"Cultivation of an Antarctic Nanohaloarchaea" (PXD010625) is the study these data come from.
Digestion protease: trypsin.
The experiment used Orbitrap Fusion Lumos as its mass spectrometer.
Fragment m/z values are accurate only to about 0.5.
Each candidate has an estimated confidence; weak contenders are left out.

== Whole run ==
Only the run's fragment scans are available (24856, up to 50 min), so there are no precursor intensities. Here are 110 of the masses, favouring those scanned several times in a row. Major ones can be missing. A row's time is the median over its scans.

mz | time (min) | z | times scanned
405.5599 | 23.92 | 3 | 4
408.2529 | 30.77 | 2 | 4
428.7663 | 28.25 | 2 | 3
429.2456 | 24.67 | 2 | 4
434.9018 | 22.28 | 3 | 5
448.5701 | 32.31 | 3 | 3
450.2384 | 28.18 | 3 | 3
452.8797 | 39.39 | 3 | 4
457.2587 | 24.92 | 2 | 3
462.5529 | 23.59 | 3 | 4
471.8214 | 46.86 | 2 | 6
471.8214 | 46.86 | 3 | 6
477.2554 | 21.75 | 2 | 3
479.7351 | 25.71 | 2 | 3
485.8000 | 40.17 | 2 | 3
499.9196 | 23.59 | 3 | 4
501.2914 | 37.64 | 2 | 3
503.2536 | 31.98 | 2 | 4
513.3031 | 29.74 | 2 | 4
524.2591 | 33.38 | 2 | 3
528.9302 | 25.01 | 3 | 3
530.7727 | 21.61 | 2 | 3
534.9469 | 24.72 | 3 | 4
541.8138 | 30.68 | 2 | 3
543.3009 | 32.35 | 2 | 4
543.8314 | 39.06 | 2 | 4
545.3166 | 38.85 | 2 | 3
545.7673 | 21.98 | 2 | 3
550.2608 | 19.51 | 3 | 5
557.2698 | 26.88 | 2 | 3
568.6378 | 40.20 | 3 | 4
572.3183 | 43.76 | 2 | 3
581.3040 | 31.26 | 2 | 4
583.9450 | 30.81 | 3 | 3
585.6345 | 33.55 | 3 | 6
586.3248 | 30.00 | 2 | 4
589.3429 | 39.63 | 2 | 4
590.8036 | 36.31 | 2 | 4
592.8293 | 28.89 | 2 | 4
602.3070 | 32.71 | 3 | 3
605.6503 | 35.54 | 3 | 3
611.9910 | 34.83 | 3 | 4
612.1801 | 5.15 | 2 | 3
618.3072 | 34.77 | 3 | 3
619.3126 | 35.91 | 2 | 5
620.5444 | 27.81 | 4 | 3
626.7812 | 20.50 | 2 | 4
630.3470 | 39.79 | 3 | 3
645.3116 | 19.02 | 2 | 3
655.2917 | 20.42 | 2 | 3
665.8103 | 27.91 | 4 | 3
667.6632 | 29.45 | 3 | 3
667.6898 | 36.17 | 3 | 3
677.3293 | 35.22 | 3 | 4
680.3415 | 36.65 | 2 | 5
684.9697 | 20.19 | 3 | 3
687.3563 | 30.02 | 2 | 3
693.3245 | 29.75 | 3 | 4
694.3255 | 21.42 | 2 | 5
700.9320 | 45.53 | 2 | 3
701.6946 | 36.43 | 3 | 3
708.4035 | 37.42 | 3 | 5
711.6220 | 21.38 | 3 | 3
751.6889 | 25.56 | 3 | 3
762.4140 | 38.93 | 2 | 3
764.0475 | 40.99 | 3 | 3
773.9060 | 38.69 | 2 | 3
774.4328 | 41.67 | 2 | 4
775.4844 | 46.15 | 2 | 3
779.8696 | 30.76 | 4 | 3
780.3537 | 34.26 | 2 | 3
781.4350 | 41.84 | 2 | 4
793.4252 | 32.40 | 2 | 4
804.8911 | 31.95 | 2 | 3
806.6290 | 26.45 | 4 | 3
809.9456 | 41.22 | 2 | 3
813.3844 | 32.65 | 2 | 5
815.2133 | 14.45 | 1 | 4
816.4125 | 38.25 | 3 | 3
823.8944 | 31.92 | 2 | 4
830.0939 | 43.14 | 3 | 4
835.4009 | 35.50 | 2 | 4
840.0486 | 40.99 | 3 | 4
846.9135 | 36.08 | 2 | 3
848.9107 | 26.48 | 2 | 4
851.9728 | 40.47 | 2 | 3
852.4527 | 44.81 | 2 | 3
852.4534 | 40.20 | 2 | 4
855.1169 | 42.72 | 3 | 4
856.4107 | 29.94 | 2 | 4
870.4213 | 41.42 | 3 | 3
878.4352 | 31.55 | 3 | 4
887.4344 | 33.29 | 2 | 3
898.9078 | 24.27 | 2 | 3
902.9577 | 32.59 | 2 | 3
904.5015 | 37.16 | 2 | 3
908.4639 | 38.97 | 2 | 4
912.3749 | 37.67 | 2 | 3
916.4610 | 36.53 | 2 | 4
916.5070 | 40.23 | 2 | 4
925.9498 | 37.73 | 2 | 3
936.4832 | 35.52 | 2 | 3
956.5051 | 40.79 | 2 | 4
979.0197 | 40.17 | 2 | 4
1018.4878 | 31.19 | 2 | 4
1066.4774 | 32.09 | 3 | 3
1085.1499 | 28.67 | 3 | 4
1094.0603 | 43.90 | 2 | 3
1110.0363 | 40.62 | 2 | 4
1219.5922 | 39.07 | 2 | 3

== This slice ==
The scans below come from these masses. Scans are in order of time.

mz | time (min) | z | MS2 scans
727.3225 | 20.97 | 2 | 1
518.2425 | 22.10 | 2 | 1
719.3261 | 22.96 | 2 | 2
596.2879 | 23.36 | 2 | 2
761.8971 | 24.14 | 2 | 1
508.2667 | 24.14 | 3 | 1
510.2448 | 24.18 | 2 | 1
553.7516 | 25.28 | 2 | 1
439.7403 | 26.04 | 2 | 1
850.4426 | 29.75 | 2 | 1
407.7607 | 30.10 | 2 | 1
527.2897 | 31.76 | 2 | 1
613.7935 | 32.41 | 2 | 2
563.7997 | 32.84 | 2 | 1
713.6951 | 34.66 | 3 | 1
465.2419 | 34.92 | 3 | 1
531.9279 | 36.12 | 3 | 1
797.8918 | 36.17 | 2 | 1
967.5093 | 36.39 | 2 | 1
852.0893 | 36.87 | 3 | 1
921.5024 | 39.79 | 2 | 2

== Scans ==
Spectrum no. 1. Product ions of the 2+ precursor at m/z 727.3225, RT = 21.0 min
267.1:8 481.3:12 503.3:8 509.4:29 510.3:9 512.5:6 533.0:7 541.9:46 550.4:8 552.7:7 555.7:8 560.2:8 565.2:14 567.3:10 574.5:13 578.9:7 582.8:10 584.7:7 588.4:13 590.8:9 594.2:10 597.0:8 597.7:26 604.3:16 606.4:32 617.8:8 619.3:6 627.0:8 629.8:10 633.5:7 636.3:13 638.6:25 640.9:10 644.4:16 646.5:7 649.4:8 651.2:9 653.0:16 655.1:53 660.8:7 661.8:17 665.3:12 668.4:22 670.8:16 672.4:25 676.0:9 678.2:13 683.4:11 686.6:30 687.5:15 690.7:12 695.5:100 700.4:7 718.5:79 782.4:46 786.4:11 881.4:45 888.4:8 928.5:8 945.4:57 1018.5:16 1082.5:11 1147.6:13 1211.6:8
Call: LEEHYNTGTM[+15.9949]SR, 99%
Peak annotations: {"y5": 567.3, "y6": 668.4, "y7": 782.4, "y8": 945.4, "y9": 1082.5, "y9++": 541.9, "y10": 1211.6, "y10++": 606.4, "y11++": 670.8, "b4": 509.4, "b5": 672.4, "b6": 786.4, "b10++": 597.0, "y5-NH3": 550.4, "y8-NH3": 928.5, "y9-H2O++": 533.0, "a4": 481.3, "a5": 644.4, "precursor-H2O++": 718.5}

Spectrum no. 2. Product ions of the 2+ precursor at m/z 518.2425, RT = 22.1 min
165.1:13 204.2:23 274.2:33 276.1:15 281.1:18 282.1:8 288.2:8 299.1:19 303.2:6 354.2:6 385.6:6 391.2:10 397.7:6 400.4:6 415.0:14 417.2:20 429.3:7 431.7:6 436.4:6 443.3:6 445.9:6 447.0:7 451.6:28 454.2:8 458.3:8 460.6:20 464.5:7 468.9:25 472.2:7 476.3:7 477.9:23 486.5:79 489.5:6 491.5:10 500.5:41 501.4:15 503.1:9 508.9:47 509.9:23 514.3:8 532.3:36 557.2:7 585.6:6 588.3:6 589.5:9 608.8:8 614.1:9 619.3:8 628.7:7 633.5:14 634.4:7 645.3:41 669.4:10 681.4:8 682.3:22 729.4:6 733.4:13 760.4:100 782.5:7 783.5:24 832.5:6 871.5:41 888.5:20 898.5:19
Call: M[+15.9949]QDIDNVGK, 99%
Peak annotations: {"y2": 204.2, "y3": 303.2, "y4": 417.2, "y5": 532.3, "y6": 645.3, "y7": 760.4, "y8": 888.5, "b2": 276.1, "b3": 391.2, "b5": 619.3, "b6": 733.4, "b7": 832.5, "y5-H2O": 514.3, "a4": 476.3, "y8-NH3 or b8-H2O": 871.5, "precursor-H2O++": 508.9}

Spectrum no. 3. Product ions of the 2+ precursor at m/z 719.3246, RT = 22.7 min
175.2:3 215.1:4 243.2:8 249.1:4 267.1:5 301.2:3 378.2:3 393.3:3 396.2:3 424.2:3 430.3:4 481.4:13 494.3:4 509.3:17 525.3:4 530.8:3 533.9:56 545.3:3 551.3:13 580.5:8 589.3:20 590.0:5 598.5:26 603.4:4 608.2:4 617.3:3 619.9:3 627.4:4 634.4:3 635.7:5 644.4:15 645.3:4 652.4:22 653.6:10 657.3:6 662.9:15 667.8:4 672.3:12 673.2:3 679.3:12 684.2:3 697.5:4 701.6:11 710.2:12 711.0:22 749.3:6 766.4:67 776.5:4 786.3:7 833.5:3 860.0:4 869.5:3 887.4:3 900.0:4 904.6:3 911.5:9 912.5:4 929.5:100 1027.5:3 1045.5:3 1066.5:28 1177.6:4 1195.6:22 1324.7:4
Against scan 1, this peptide measures about 16.00 Da lighter. Shared peaks include scan 1's b4, b5 and b6. Moved by the same mass: that scan's y5 to 551.3, y6 to 652.4, y7 to 766.4, y8 to 929.5, y9 to 1066.5.
Call: LEEHYNTGTMSR, 99%
Peak annotations: {"y1": 175.2, "y3": 393.3, "y4": 494.3, "y5": 551.3, "y6": 652.4, "y7": 766.4, "y8": 929.5, "y9": 1066.5, "y9++": 533.9, "y10": 1195.6, "y10++": 598.5, "y11": 1324.7, "y11++": 662.9, "b2": 243.2, "b4": 509.3, "b5": 672.3, "b6": 786.3, "b7": 887.4, "b9": 1045.5, "y6-H2O": 634.4, "y7-NH3": 749.3, "y8-H2O": 911.5, "y10-H2O": 1177.6, "b7-H2O": 869.5, "b9-H2O": 1027.5, "a2": 215.1, "a4": 481.4, "a5": 644.4, "precursor-H2O++": 710.2, "b5 13C": 673.2}

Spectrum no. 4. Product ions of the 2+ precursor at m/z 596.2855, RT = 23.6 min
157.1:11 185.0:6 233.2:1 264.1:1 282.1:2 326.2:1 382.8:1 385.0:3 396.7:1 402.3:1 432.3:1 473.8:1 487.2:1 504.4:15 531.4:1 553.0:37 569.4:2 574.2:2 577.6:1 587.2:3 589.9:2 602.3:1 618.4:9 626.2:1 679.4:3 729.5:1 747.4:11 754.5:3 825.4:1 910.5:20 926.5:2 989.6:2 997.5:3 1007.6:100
Call: SPPYESEQVR, 99%
Peak annotations: {"y3": 402.3, "y5": 618.4, "y6": 747.4, "y7": 910.5, "y8": 1007.6, "y8++": 504.4, "y9++": 553.0, "b2": 185.0, "b5": 574.2, "a2": 157.1, "precursor-H2O++": 587.2}

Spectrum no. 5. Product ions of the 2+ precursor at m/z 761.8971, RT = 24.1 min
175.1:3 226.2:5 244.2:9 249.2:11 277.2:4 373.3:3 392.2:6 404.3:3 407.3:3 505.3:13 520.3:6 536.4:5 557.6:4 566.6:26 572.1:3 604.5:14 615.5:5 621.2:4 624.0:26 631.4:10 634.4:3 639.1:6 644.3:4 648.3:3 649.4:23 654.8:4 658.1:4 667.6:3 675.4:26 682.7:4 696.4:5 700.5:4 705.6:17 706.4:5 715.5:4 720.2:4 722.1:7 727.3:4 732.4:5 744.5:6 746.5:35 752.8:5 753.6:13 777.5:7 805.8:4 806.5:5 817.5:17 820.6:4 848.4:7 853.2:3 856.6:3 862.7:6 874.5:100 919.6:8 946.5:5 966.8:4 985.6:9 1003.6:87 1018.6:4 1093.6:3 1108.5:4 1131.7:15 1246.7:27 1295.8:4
Call: LYDKEGAAAVTATGR, 99%
Peak annotations: {"y1": 175.1, "y4": 404.3, "y5": 505.3, "y6": 604.5, "y7": 675.4, "y8": 746.5, "y9": 817.5, "y10": 874.5, "y11": 1003.6, "y12": 1131.7, "y12++": 566.6, "y13": 1246.7, "y13++": 624.0, "y14++": 705.6, "b2": 277.2, "b3": 392.2, "b4": 520.3, "b5": 649.4, "b6": 706.4, "b7": 777.5, "b8": 848.4, "b9": 919.6, "b10": 1018.6, "y10-H2O": 856.6, "y11-H2O": 985.6, "b5-H2O": 631.4, "a2": 249.2}

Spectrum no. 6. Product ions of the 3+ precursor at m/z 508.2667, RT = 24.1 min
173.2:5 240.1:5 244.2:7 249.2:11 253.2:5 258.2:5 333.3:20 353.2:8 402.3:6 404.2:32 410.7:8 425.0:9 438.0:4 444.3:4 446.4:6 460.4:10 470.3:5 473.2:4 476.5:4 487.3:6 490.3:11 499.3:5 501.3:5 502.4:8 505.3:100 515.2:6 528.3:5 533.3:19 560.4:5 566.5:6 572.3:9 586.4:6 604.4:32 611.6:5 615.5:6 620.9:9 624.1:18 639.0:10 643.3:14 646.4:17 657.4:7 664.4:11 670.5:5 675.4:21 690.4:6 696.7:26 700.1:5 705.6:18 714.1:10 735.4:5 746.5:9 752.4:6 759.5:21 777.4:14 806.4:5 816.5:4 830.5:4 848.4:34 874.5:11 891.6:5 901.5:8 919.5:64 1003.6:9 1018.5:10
Same neutral mass as scan 5, at another charge and at about the same time. Shared peaks include that scan's y6, y7, y8, y10, y11, y12++, y13++ and y14++.
Call: LYDKEGAAAVTATGR, 99%
Peak annotations: {"y3": 333.3, "y4": 404.2, "y5": 505.3, "y5++": 253.2, "y6": 604.4, "y7": 675.4, "y8": 746.5, "y10": 874.5, "y10++": 438.0, "y11": 1003.6, "y12++": 566.5, "y13++": 624.1, "y14++": 705.6, "b7": 777.4, "b8": 848.4, "b8++": 425.0, "b9": 919.5, "b9++": 460.4, "b10": 1018.5, "b11++": 560.4, "b13++": 646.4, "y5-H2O": 487.3, "y6-H2O": 586.4, "y7-H2O": 657.4, "b8-H2O": 830.5, "b9-H2O": 901.5, "a2": 249.2}

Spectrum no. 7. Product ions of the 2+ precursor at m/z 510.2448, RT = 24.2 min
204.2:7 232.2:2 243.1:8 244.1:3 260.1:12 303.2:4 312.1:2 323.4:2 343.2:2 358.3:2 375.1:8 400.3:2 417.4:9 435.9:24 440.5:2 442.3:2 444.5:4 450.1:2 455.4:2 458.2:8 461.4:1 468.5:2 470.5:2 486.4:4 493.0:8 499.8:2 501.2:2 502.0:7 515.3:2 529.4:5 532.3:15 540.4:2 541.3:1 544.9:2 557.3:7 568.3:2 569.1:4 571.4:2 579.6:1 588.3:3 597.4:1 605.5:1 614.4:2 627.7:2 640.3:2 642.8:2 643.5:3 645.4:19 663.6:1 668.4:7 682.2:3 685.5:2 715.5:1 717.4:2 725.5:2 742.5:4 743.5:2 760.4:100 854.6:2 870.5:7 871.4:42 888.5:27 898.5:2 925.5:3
Against scan 2, the neutral mass is about 16.00 Da lighter. The peaks in common include scan 2's y2, y3, y4, y5, y6, y7 and y8. Shifted by that mass: scan 2's b2 to 260.1, b3 to 375.1.
Call: MQDIDNVGK, 99%
Peak annotations: {"y2": 204.2, "y3": 303.2, "y4": 417.4, "y5": 532.3, "y6": 645.4, "y7": 760.4, "y8": 888.5, "b2": 260.1, "b3": 375.1, "y5-NH3": 515.3, "y7-H2O": 742.5, "y8-H2O": 870.5, "y8-NH3": 871.4, "y8-H2O++": 435.9, "b2-NH3": 243.1, "a2": 232.2}

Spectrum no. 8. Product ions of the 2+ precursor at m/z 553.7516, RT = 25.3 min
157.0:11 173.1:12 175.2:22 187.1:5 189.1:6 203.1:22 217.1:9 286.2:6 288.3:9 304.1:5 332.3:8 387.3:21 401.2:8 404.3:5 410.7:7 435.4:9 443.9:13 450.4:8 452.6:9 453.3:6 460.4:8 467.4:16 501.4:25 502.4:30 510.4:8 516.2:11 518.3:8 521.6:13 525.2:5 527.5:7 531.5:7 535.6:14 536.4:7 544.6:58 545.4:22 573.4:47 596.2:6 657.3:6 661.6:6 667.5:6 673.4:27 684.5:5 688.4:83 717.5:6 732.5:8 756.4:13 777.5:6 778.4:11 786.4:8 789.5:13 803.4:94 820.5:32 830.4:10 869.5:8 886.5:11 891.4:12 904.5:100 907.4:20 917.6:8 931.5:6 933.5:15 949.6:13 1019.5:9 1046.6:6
Call: SDTDDADVLR, 99%
Peak annotations: {"y1": 175.2, "y2": 288.3, "y3": 387.3, "y4": 502.4, "y5": 573.4, "y6": 688.4, "y7": 803.4, "y8": 904.5, "y9": 1019.5, "y9++": 510.4, "b2": 203.1, "b3": 304.1, "y7-NH3": 786.4, "y8-H2O": 886.5, "y8-H2O++": 443.9, "y9-H2O++": 501.4, "b3-H2O": 286.2, "b4-H2O": 401.2, "b5-H2O": 516.2, "precursor-H2O++": 544.6}

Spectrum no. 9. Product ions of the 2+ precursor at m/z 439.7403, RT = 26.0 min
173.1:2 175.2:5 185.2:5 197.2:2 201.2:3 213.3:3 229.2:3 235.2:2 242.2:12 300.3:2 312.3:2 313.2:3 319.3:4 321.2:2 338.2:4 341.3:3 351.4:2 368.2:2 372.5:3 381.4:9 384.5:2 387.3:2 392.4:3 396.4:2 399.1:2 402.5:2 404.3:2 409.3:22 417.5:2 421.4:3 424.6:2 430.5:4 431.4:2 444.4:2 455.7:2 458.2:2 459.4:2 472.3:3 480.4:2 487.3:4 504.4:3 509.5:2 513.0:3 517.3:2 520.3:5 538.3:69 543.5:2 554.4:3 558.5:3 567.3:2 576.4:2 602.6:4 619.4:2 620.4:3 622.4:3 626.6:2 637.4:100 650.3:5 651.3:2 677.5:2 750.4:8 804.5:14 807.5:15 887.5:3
Call: AGIVEAYR, 99%
Peak annotations: {"y1": 175.2, "y2": 338.2, "y3": 409.3, "y4": 538.3, "y5": 637.4, "y6": 750.4, "y7": 807.5, "b3": 242.2, "b4": 341.3, "y2-NH3": 321.2, "y4-H2O": 520.3, "y5-NH3": 620.4, "a4": 313.2}

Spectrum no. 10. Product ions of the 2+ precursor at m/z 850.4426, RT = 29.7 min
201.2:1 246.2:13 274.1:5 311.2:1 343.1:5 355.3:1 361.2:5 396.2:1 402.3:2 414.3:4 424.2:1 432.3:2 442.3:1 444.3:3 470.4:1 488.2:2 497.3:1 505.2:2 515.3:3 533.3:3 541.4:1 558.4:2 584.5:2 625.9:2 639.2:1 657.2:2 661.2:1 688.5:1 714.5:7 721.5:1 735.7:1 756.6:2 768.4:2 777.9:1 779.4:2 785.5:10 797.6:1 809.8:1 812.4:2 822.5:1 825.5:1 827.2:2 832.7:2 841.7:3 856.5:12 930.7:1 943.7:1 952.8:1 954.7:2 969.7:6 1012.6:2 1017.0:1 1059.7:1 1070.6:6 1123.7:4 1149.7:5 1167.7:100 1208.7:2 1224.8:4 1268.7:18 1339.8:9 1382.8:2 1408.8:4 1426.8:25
Call: C[+57.0215]ISATPTLAAGVNTPAR, 99%
Peak annotations: {"y4": 444.3, "y5": 558.4, "y7": 714.5, "y8": 785.5, "y9": 856.5, "y10": 969.7, "y11": 1070.6, "y12": 1167.7, "y13": 1268.7, "y14": 1339.8, "y15": 1426.8, "b2": 274.1, "b3": 361.2, "b5": 533.3, "y12-H2O": 1149.7, "y13-H2O++": 625.9, "y15-H2O": 1408.8, "b4-H2O": 414.3, "b5-H2O": 515.3, "y2 or a2": 246.2, "precursor-H2O++": 841.7}

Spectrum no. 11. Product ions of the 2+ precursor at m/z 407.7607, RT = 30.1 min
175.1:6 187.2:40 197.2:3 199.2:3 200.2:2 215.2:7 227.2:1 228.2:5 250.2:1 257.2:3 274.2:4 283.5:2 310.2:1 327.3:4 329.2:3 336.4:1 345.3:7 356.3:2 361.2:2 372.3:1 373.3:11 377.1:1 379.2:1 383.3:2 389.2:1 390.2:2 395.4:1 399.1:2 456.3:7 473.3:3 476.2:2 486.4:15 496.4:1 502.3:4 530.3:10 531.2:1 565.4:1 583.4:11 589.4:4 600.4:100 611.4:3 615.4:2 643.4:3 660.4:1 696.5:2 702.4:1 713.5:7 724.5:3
Call: TLNLVVR, 95%
Peak annotations: {"y1": 175.1, "y2": 274.2, "y3": 373.3, "y4": 486.4, "y5": 600.4, "y6": 713.5, "b2": 215.2, "b3": 329.2, "y2-NH3": 257.2, "y3-NH3": 356.3, "y5-NH3": 583.4, "y6-NH3": 696.5, "b2-H2O": 197.2, "a2": 187.2}

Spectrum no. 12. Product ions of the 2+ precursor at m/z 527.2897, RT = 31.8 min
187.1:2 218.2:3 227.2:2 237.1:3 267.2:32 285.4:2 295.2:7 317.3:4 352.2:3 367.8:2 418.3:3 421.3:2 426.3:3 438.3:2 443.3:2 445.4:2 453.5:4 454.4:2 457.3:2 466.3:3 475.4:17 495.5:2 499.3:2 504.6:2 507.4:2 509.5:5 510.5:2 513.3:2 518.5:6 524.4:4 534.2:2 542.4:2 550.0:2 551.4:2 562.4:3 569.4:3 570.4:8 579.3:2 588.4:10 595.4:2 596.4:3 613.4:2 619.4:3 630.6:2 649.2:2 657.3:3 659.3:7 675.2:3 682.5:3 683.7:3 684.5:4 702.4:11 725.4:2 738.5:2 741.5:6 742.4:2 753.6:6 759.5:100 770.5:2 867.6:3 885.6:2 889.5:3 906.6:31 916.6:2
Call: FFGNIGTVAK, 99%
Peak annotations: {"y2": 218.2, "y3": 317.3, "y4": 418.3, "y5": 475.4, "y6": 588.4, "y7": 702.4, "y8": 759.5, "y9": 906.6, "b2": 295.2, "b3": 352.2, "b4": 466.3, "b5": 579.3, "y5-H2O": 457.3, "y6-H2O": 570.4, "y7-H2O": 684.5, "y8-H2O": 741.5, "b5-NH3": 562.4, "b6-NH3": 619.4, "a2": 267.2}

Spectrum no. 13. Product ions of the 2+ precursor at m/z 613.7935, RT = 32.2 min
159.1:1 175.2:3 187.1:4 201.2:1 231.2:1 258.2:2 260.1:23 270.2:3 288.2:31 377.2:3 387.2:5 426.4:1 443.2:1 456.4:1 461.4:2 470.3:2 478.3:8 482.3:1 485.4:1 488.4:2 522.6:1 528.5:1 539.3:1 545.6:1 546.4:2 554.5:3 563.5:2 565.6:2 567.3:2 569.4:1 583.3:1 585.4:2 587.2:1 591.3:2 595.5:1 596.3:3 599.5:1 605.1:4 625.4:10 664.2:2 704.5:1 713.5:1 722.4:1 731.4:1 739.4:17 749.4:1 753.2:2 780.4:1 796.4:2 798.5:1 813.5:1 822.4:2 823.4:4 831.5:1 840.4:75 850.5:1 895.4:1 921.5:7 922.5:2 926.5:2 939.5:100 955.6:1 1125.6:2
Call: TWVTNFTSDR, 99%
Peak annotations: {"y1": 175.2, "y3": 377.2, "y4": 478.3, "y5": 625.4, "y6": 739.4, "y7": 840.4, "y8": 939.5, "y9": 1125.6, "b2": 288.2, "b3": 387.2, "y7-NH3": 823.4, "y8-H2O": 921.5, "y9-H2O++": 554.5, "b2-H2O": 270.2, "a2": 260.1, "precursor-H2O++": 605.1}

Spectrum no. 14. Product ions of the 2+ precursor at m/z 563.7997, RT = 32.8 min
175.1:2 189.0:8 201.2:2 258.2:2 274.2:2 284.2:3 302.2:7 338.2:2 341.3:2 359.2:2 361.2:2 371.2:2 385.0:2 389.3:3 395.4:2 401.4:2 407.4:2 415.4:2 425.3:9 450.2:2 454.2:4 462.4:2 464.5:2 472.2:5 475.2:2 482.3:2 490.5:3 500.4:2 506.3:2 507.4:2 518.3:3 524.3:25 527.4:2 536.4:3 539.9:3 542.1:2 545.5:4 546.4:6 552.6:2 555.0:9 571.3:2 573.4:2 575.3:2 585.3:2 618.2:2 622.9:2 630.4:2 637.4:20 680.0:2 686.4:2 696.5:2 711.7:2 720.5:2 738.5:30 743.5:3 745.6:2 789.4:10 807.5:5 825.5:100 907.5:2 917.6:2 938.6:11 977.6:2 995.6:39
Call: MGISTIVSYR, 99%
Peak annotations: {"y3": 425.3, "y4": 524.3, "y5": 637.4, "y6": 738.5, "y7": 825.5, "y8": 938.6, "y9": 995.6, "b2": 189.0, "b3": 302.2, "b4": 389.3, "b8": 789.4, "y4-H2O": 506.3, "y7-H2O": 807.5, "b3-H2O": 284.2, "b4-H2O": 371.2, "b5-H2O": 472.2, "b6-H2O": 585.3, "a3": 274.2, "a4": 361.2, "a6": 575.3, "precursor-H2O++": 555.0}

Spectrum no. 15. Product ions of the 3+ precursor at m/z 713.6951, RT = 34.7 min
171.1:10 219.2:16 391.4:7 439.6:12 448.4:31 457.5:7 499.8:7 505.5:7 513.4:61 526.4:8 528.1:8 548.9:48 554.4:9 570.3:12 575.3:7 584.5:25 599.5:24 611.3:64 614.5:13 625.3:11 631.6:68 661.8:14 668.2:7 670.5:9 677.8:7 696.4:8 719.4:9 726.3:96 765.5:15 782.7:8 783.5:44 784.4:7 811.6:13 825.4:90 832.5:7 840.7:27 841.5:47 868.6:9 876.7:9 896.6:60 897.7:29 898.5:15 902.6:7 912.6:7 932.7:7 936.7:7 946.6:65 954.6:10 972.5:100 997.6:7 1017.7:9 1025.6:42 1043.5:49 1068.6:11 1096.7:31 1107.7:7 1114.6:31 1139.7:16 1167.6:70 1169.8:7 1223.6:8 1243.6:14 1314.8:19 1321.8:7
Call: ITRVEPSLEAAFVDYGSER, 99%
Peak annotations: {"y3": 391.4, "y4": 448.4, "y5": 611.3, "y6": 726.3, "y7": 825.4, "y8": 972.5, "y9": 1043.5, "y10": 1114.6, "y11": 1243.6, "b5": 599.5, "b6": 696.4, "b7": 783.5, "b8": 896.6, "b9": 1025.6, "b9++": 513.4, "b10": 1096.7, "b10++": 548.9, "b11": 1167.6, "b11++": 584.5, "b12": 1314.8, "b11-H2O++": 575.3, "a8": 868.6, "b7 13C": 784.4, "b8 13C": 897.7}

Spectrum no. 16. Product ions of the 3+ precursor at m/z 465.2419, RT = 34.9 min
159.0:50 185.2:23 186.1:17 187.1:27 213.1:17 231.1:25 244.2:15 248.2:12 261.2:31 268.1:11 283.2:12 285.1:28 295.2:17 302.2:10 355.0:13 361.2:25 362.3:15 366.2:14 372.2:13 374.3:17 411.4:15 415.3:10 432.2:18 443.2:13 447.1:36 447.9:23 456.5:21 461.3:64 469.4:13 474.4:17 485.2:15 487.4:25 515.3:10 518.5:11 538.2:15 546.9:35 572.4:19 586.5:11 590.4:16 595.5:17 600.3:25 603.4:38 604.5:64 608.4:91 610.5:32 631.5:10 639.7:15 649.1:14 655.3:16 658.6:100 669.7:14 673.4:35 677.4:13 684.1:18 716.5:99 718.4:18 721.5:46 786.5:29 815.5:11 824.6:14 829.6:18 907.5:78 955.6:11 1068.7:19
Call: DADGKWLFSLNK, 99%
Peak annotations: {"y2": 261.2, "y3": 374.3, "y4": 461.3, "y5": 608.4, "y6": 721.5, "y6++": 361.2, "y7": 907.5, "y8++": 518.5, "y9++": 546.9, "y10++": 604.5, "b2": 187.1, "b3": 302.2, "b5": 487.4, "b6": 673.4, "b7": 786.5, "y5-H2O": 590.4, "b6-H2O": 655.3, "y2-NH3 or b5++": 244.2}

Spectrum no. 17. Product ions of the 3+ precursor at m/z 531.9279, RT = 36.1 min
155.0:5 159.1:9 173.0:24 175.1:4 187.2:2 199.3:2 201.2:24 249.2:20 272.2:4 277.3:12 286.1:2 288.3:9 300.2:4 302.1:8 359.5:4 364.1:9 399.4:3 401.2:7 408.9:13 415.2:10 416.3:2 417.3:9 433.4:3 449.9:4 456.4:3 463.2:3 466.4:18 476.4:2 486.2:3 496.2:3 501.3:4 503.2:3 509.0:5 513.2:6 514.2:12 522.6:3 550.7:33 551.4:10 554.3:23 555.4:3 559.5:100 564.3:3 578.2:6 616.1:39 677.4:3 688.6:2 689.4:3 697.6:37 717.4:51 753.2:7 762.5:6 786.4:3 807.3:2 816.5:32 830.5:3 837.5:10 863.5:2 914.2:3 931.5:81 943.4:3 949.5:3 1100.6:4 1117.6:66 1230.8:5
Call: AEYLWDVYHELR, 99%
Peak annotations: {"y1": 175.1, "y2": 288.3, "y3": 417.3, "y4": 554.3, "y5": 717.4, "y6": 816.5, "y6++": 408.9, "y7": 931.5, "y7++": 466.4, "y8": 1117.6, "y8++": 559.5, "y9": 1230.8, "y9++": 616.1, "y10++": 697.6, "b2": 201.2, "b3": 364.1, "y3-H2O": 399.4, "y8-NH3": 1100.6, "a2": 173.0, "imm. W": 159.1, "y4 13C": 555.4}

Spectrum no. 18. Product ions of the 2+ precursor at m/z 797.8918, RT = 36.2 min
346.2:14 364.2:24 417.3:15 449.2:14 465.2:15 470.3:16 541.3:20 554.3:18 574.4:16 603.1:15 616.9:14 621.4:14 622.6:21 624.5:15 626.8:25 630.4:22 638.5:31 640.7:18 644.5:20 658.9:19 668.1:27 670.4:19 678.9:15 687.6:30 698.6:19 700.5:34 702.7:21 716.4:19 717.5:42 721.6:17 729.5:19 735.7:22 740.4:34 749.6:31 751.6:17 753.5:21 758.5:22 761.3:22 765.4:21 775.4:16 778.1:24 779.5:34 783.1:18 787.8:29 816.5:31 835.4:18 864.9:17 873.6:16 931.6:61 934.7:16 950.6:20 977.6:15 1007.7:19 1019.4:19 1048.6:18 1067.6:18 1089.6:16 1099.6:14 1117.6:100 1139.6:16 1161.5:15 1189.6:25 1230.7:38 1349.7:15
Call: AEYLWDVYHELR picked at isotope +1, 99%
Peak annotations: {"y3": 417.3, "y4": 554.3, "y5": 717.5, "y6": 816.5, "y7": 931.6, "y8": 1117.6, "y9": 1230.7, "b3": 364.2, "y8-H2O": 1099.6, "b3-H2O": 346.2}

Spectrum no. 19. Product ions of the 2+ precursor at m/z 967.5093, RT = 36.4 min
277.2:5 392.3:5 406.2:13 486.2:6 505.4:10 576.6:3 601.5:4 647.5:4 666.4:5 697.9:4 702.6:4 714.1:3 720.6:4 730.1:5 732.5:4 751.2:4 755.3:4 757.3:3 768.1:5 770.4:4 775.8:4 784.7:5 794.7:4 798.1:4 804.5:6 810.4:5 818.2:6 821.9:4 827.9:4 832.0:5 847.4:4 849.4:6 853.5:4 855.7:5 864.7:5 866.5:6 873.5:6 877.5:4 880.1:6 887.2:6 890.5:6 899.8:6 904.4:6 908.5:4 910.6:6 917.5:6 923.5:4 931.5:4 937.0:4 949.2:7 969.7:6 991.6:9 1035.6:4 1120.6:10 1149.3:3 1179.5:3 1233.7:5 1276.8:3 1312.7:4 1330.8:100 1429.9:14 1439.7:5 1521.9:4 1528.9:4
Call: LYEVVPIETSSDDLVVR, 99%
Peak annotations: {"y5": 601.5, "y8": 890.5, "y9": 991.6, "y10": 1120.6, "y11": 1233.7, "y12": 1330.8, "y13": 1429.9, "y14": 1528.9, "b2": 277.2, "b3": 406.2, "b4": 505.4, "y8-NH3": 873.5, "y12-H2O": 1312.7}

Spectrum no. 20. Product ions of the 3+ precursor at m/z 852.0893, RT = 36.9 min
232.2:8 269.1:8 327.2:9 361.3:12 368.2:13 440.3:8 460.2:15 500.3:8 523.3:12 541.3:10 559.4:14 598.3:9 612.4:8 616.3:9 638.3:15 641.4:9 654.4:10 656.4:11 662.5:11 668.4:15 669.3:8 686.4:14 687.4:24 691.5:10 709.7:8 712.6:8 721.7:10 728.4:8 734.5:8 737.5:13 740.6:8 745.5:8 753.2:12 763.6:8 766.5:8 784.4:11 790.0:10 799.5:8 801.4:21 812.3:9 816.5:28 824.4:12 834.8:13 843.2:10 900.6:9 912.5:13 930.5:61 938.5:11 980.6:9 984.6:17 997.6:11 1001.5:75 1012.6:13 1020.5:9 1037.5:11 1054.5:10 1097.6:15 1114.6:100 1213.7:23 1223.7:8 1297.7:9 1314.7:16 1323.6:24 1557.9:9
Call: NATVNWDPVDQTVLANEQVVEGR, 99%
Peak annotations: {"y2": 232.2, "y3": 361.3, "y4": 460.2, "y5": 559.4, "y6": 687.4, "y7": 816.5, "y8": 930.5, "y9": 1001.5, "y10": 1114.6, "y11": 1213.7, "y12": 1314.7, "y14": 1557.9, "b5": 500.3, "b6": 686.4, "b7": 801.4, "b9": 997.6, "y5-H2O": 541.3, "y7-NH3": 799.5, "y8-H2O": 912.5, "y9-NH3": 984.6, "b3-H2O": 269.1, "b4-H2O": 368.2, "b6-H2O": 668.4, "b7-NH3": 784.4, "b9-NH3": 980.6, "b12-H2O": 1323.6, "b12-H2O++": 662.5, "b20++ or y10-NH3": 1097.6}

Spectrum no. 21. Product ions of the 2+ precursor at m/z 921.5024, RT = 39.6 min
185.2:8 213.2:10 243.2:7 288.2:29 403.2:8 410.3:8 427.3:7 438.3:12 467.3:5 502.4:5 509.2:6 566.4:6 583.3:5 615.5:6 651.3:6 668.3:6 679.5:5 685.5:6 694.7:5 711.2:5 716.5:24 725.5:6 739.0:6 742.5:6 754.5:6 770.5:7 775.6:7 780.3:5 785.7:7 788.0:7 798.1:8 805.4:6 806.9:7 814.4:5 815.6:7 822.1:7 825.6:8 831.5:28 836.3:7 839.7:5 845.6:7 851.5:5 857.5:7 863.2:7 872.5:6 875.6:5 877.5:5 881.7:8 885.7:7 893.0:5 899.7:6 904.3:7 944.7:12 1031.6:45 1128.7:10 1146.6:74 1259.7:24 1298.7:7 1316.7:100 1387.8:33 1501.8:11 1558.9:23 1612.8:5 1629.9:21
Call: VLAGNAGLDSIDTLVDLR, 99%
Peak annotations: {"y2": 288.2, "y3": 403.2, "y4": 502.4, "y5": 615.5, "y6": 716.5, "y7": 831.5, "y8": 944.7, "y9": 1031.6, "y10": 1146.6, "y11": 1259.7, "y12": 1316.7, "y13": 1387.8, "y13++": 694.7, "y14": 1501.8, "y15": 1558.9, "y16": 1629.9, "y16++": 815.6, "b2": 213.2, "b7": 583.3, "y7-NH3": 814.4, "y10-H2O": 1128.7, "y12-H2O": 1298.7, "y14-H2O++": 742.5, "y16-NH3": 1612.8, "b5-NH3": 438.3, "b6-NH3": 509.2, "b7-NH3": 566.4, "b8-NH3": 679.5, "a2": 185.2, "a5": 427.3}

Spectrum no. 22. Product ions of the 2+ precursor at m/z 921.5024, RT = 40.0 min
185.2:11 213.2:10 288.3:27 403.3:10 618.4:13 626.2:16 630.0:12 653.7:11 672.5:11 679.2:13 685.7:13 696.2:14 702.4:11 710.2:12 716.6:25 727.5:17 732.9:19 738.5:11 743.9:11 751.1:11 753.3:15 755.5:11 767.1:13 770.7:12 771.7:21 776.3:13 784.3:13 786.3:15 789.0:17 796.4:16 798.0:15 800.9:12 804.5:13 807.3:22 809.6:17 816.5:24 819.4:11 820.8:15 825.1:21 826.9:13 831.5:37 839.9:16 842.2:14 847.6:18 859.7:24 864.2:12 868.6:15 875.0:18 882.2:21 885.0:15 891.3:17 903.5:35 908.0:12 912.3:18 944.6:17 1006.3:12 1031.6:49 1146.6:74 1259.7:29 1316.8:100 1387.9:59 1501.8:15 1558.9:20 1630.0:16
Same precursor as scan 21 and at about the same time. The peaks in common include that scan's y9, y10, y11, y12, y13, y14, y15 and y16.
Call: VLAGNAGLDSIDTLVDLR, 99%
Peak annotations: {"y2": 288.3, "y3": 403.3, "y6": 716.6, "y7": 831.5, "y8": 944.6, "y9": 1031.6, "y10": 1146.6, "y11": 1259.7, "y12": 1316.8, "y13": 1387.9, "y14": 1501.8, "y15": 1558.9, "y16": 1630.0, "b2": 213.2, "a2": 185.2}

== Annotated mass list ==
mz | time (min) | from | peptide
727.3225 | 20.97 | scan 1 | LEEHYNTGTM[+15.9949]SR
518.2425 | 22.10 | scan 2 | M[+15.9949]QDIDNVGK
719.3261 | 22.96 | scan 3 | LEEHYNTGTMSR
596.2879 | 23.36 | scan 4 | SPPYESEQVR
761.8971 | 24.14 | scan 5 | LYDKEGAAAVTATGR
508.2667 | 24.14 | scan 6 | LYDKEGAAAVTATGR
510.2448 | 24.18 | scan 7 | MQDIDNVGK
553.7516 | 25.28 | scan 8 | SDTDDADVLR
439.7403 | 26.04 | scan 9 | AGIVEAYR
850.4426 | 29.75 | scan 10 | C[+57.0215]ISATPTLAAGVNTPAR
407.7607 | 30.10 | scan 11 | TLNLVVR
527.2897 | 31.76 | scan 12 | FFGNIGTVAK
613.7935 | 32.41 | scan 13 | TWVTNFTSDR
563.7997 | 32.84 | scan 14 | MGISTIVSYR
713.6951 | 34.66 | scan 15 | ITRVEPSLEAAFVDYGSER
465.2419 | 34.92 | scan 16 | DADGKWLFSLNK
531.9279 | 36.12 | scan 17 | AEYLWDVYHELR
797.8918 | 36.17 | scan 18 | AEYLWDVYHELR picked at isotope +1
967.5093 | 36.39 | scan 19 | LYEVVPIETSSDDLVVR
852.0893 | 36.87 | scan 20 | NATVNWDPVDQTVLANEQVVEGR
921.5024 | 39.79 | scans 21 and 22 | VLAGNAGLDSIDTLVDLR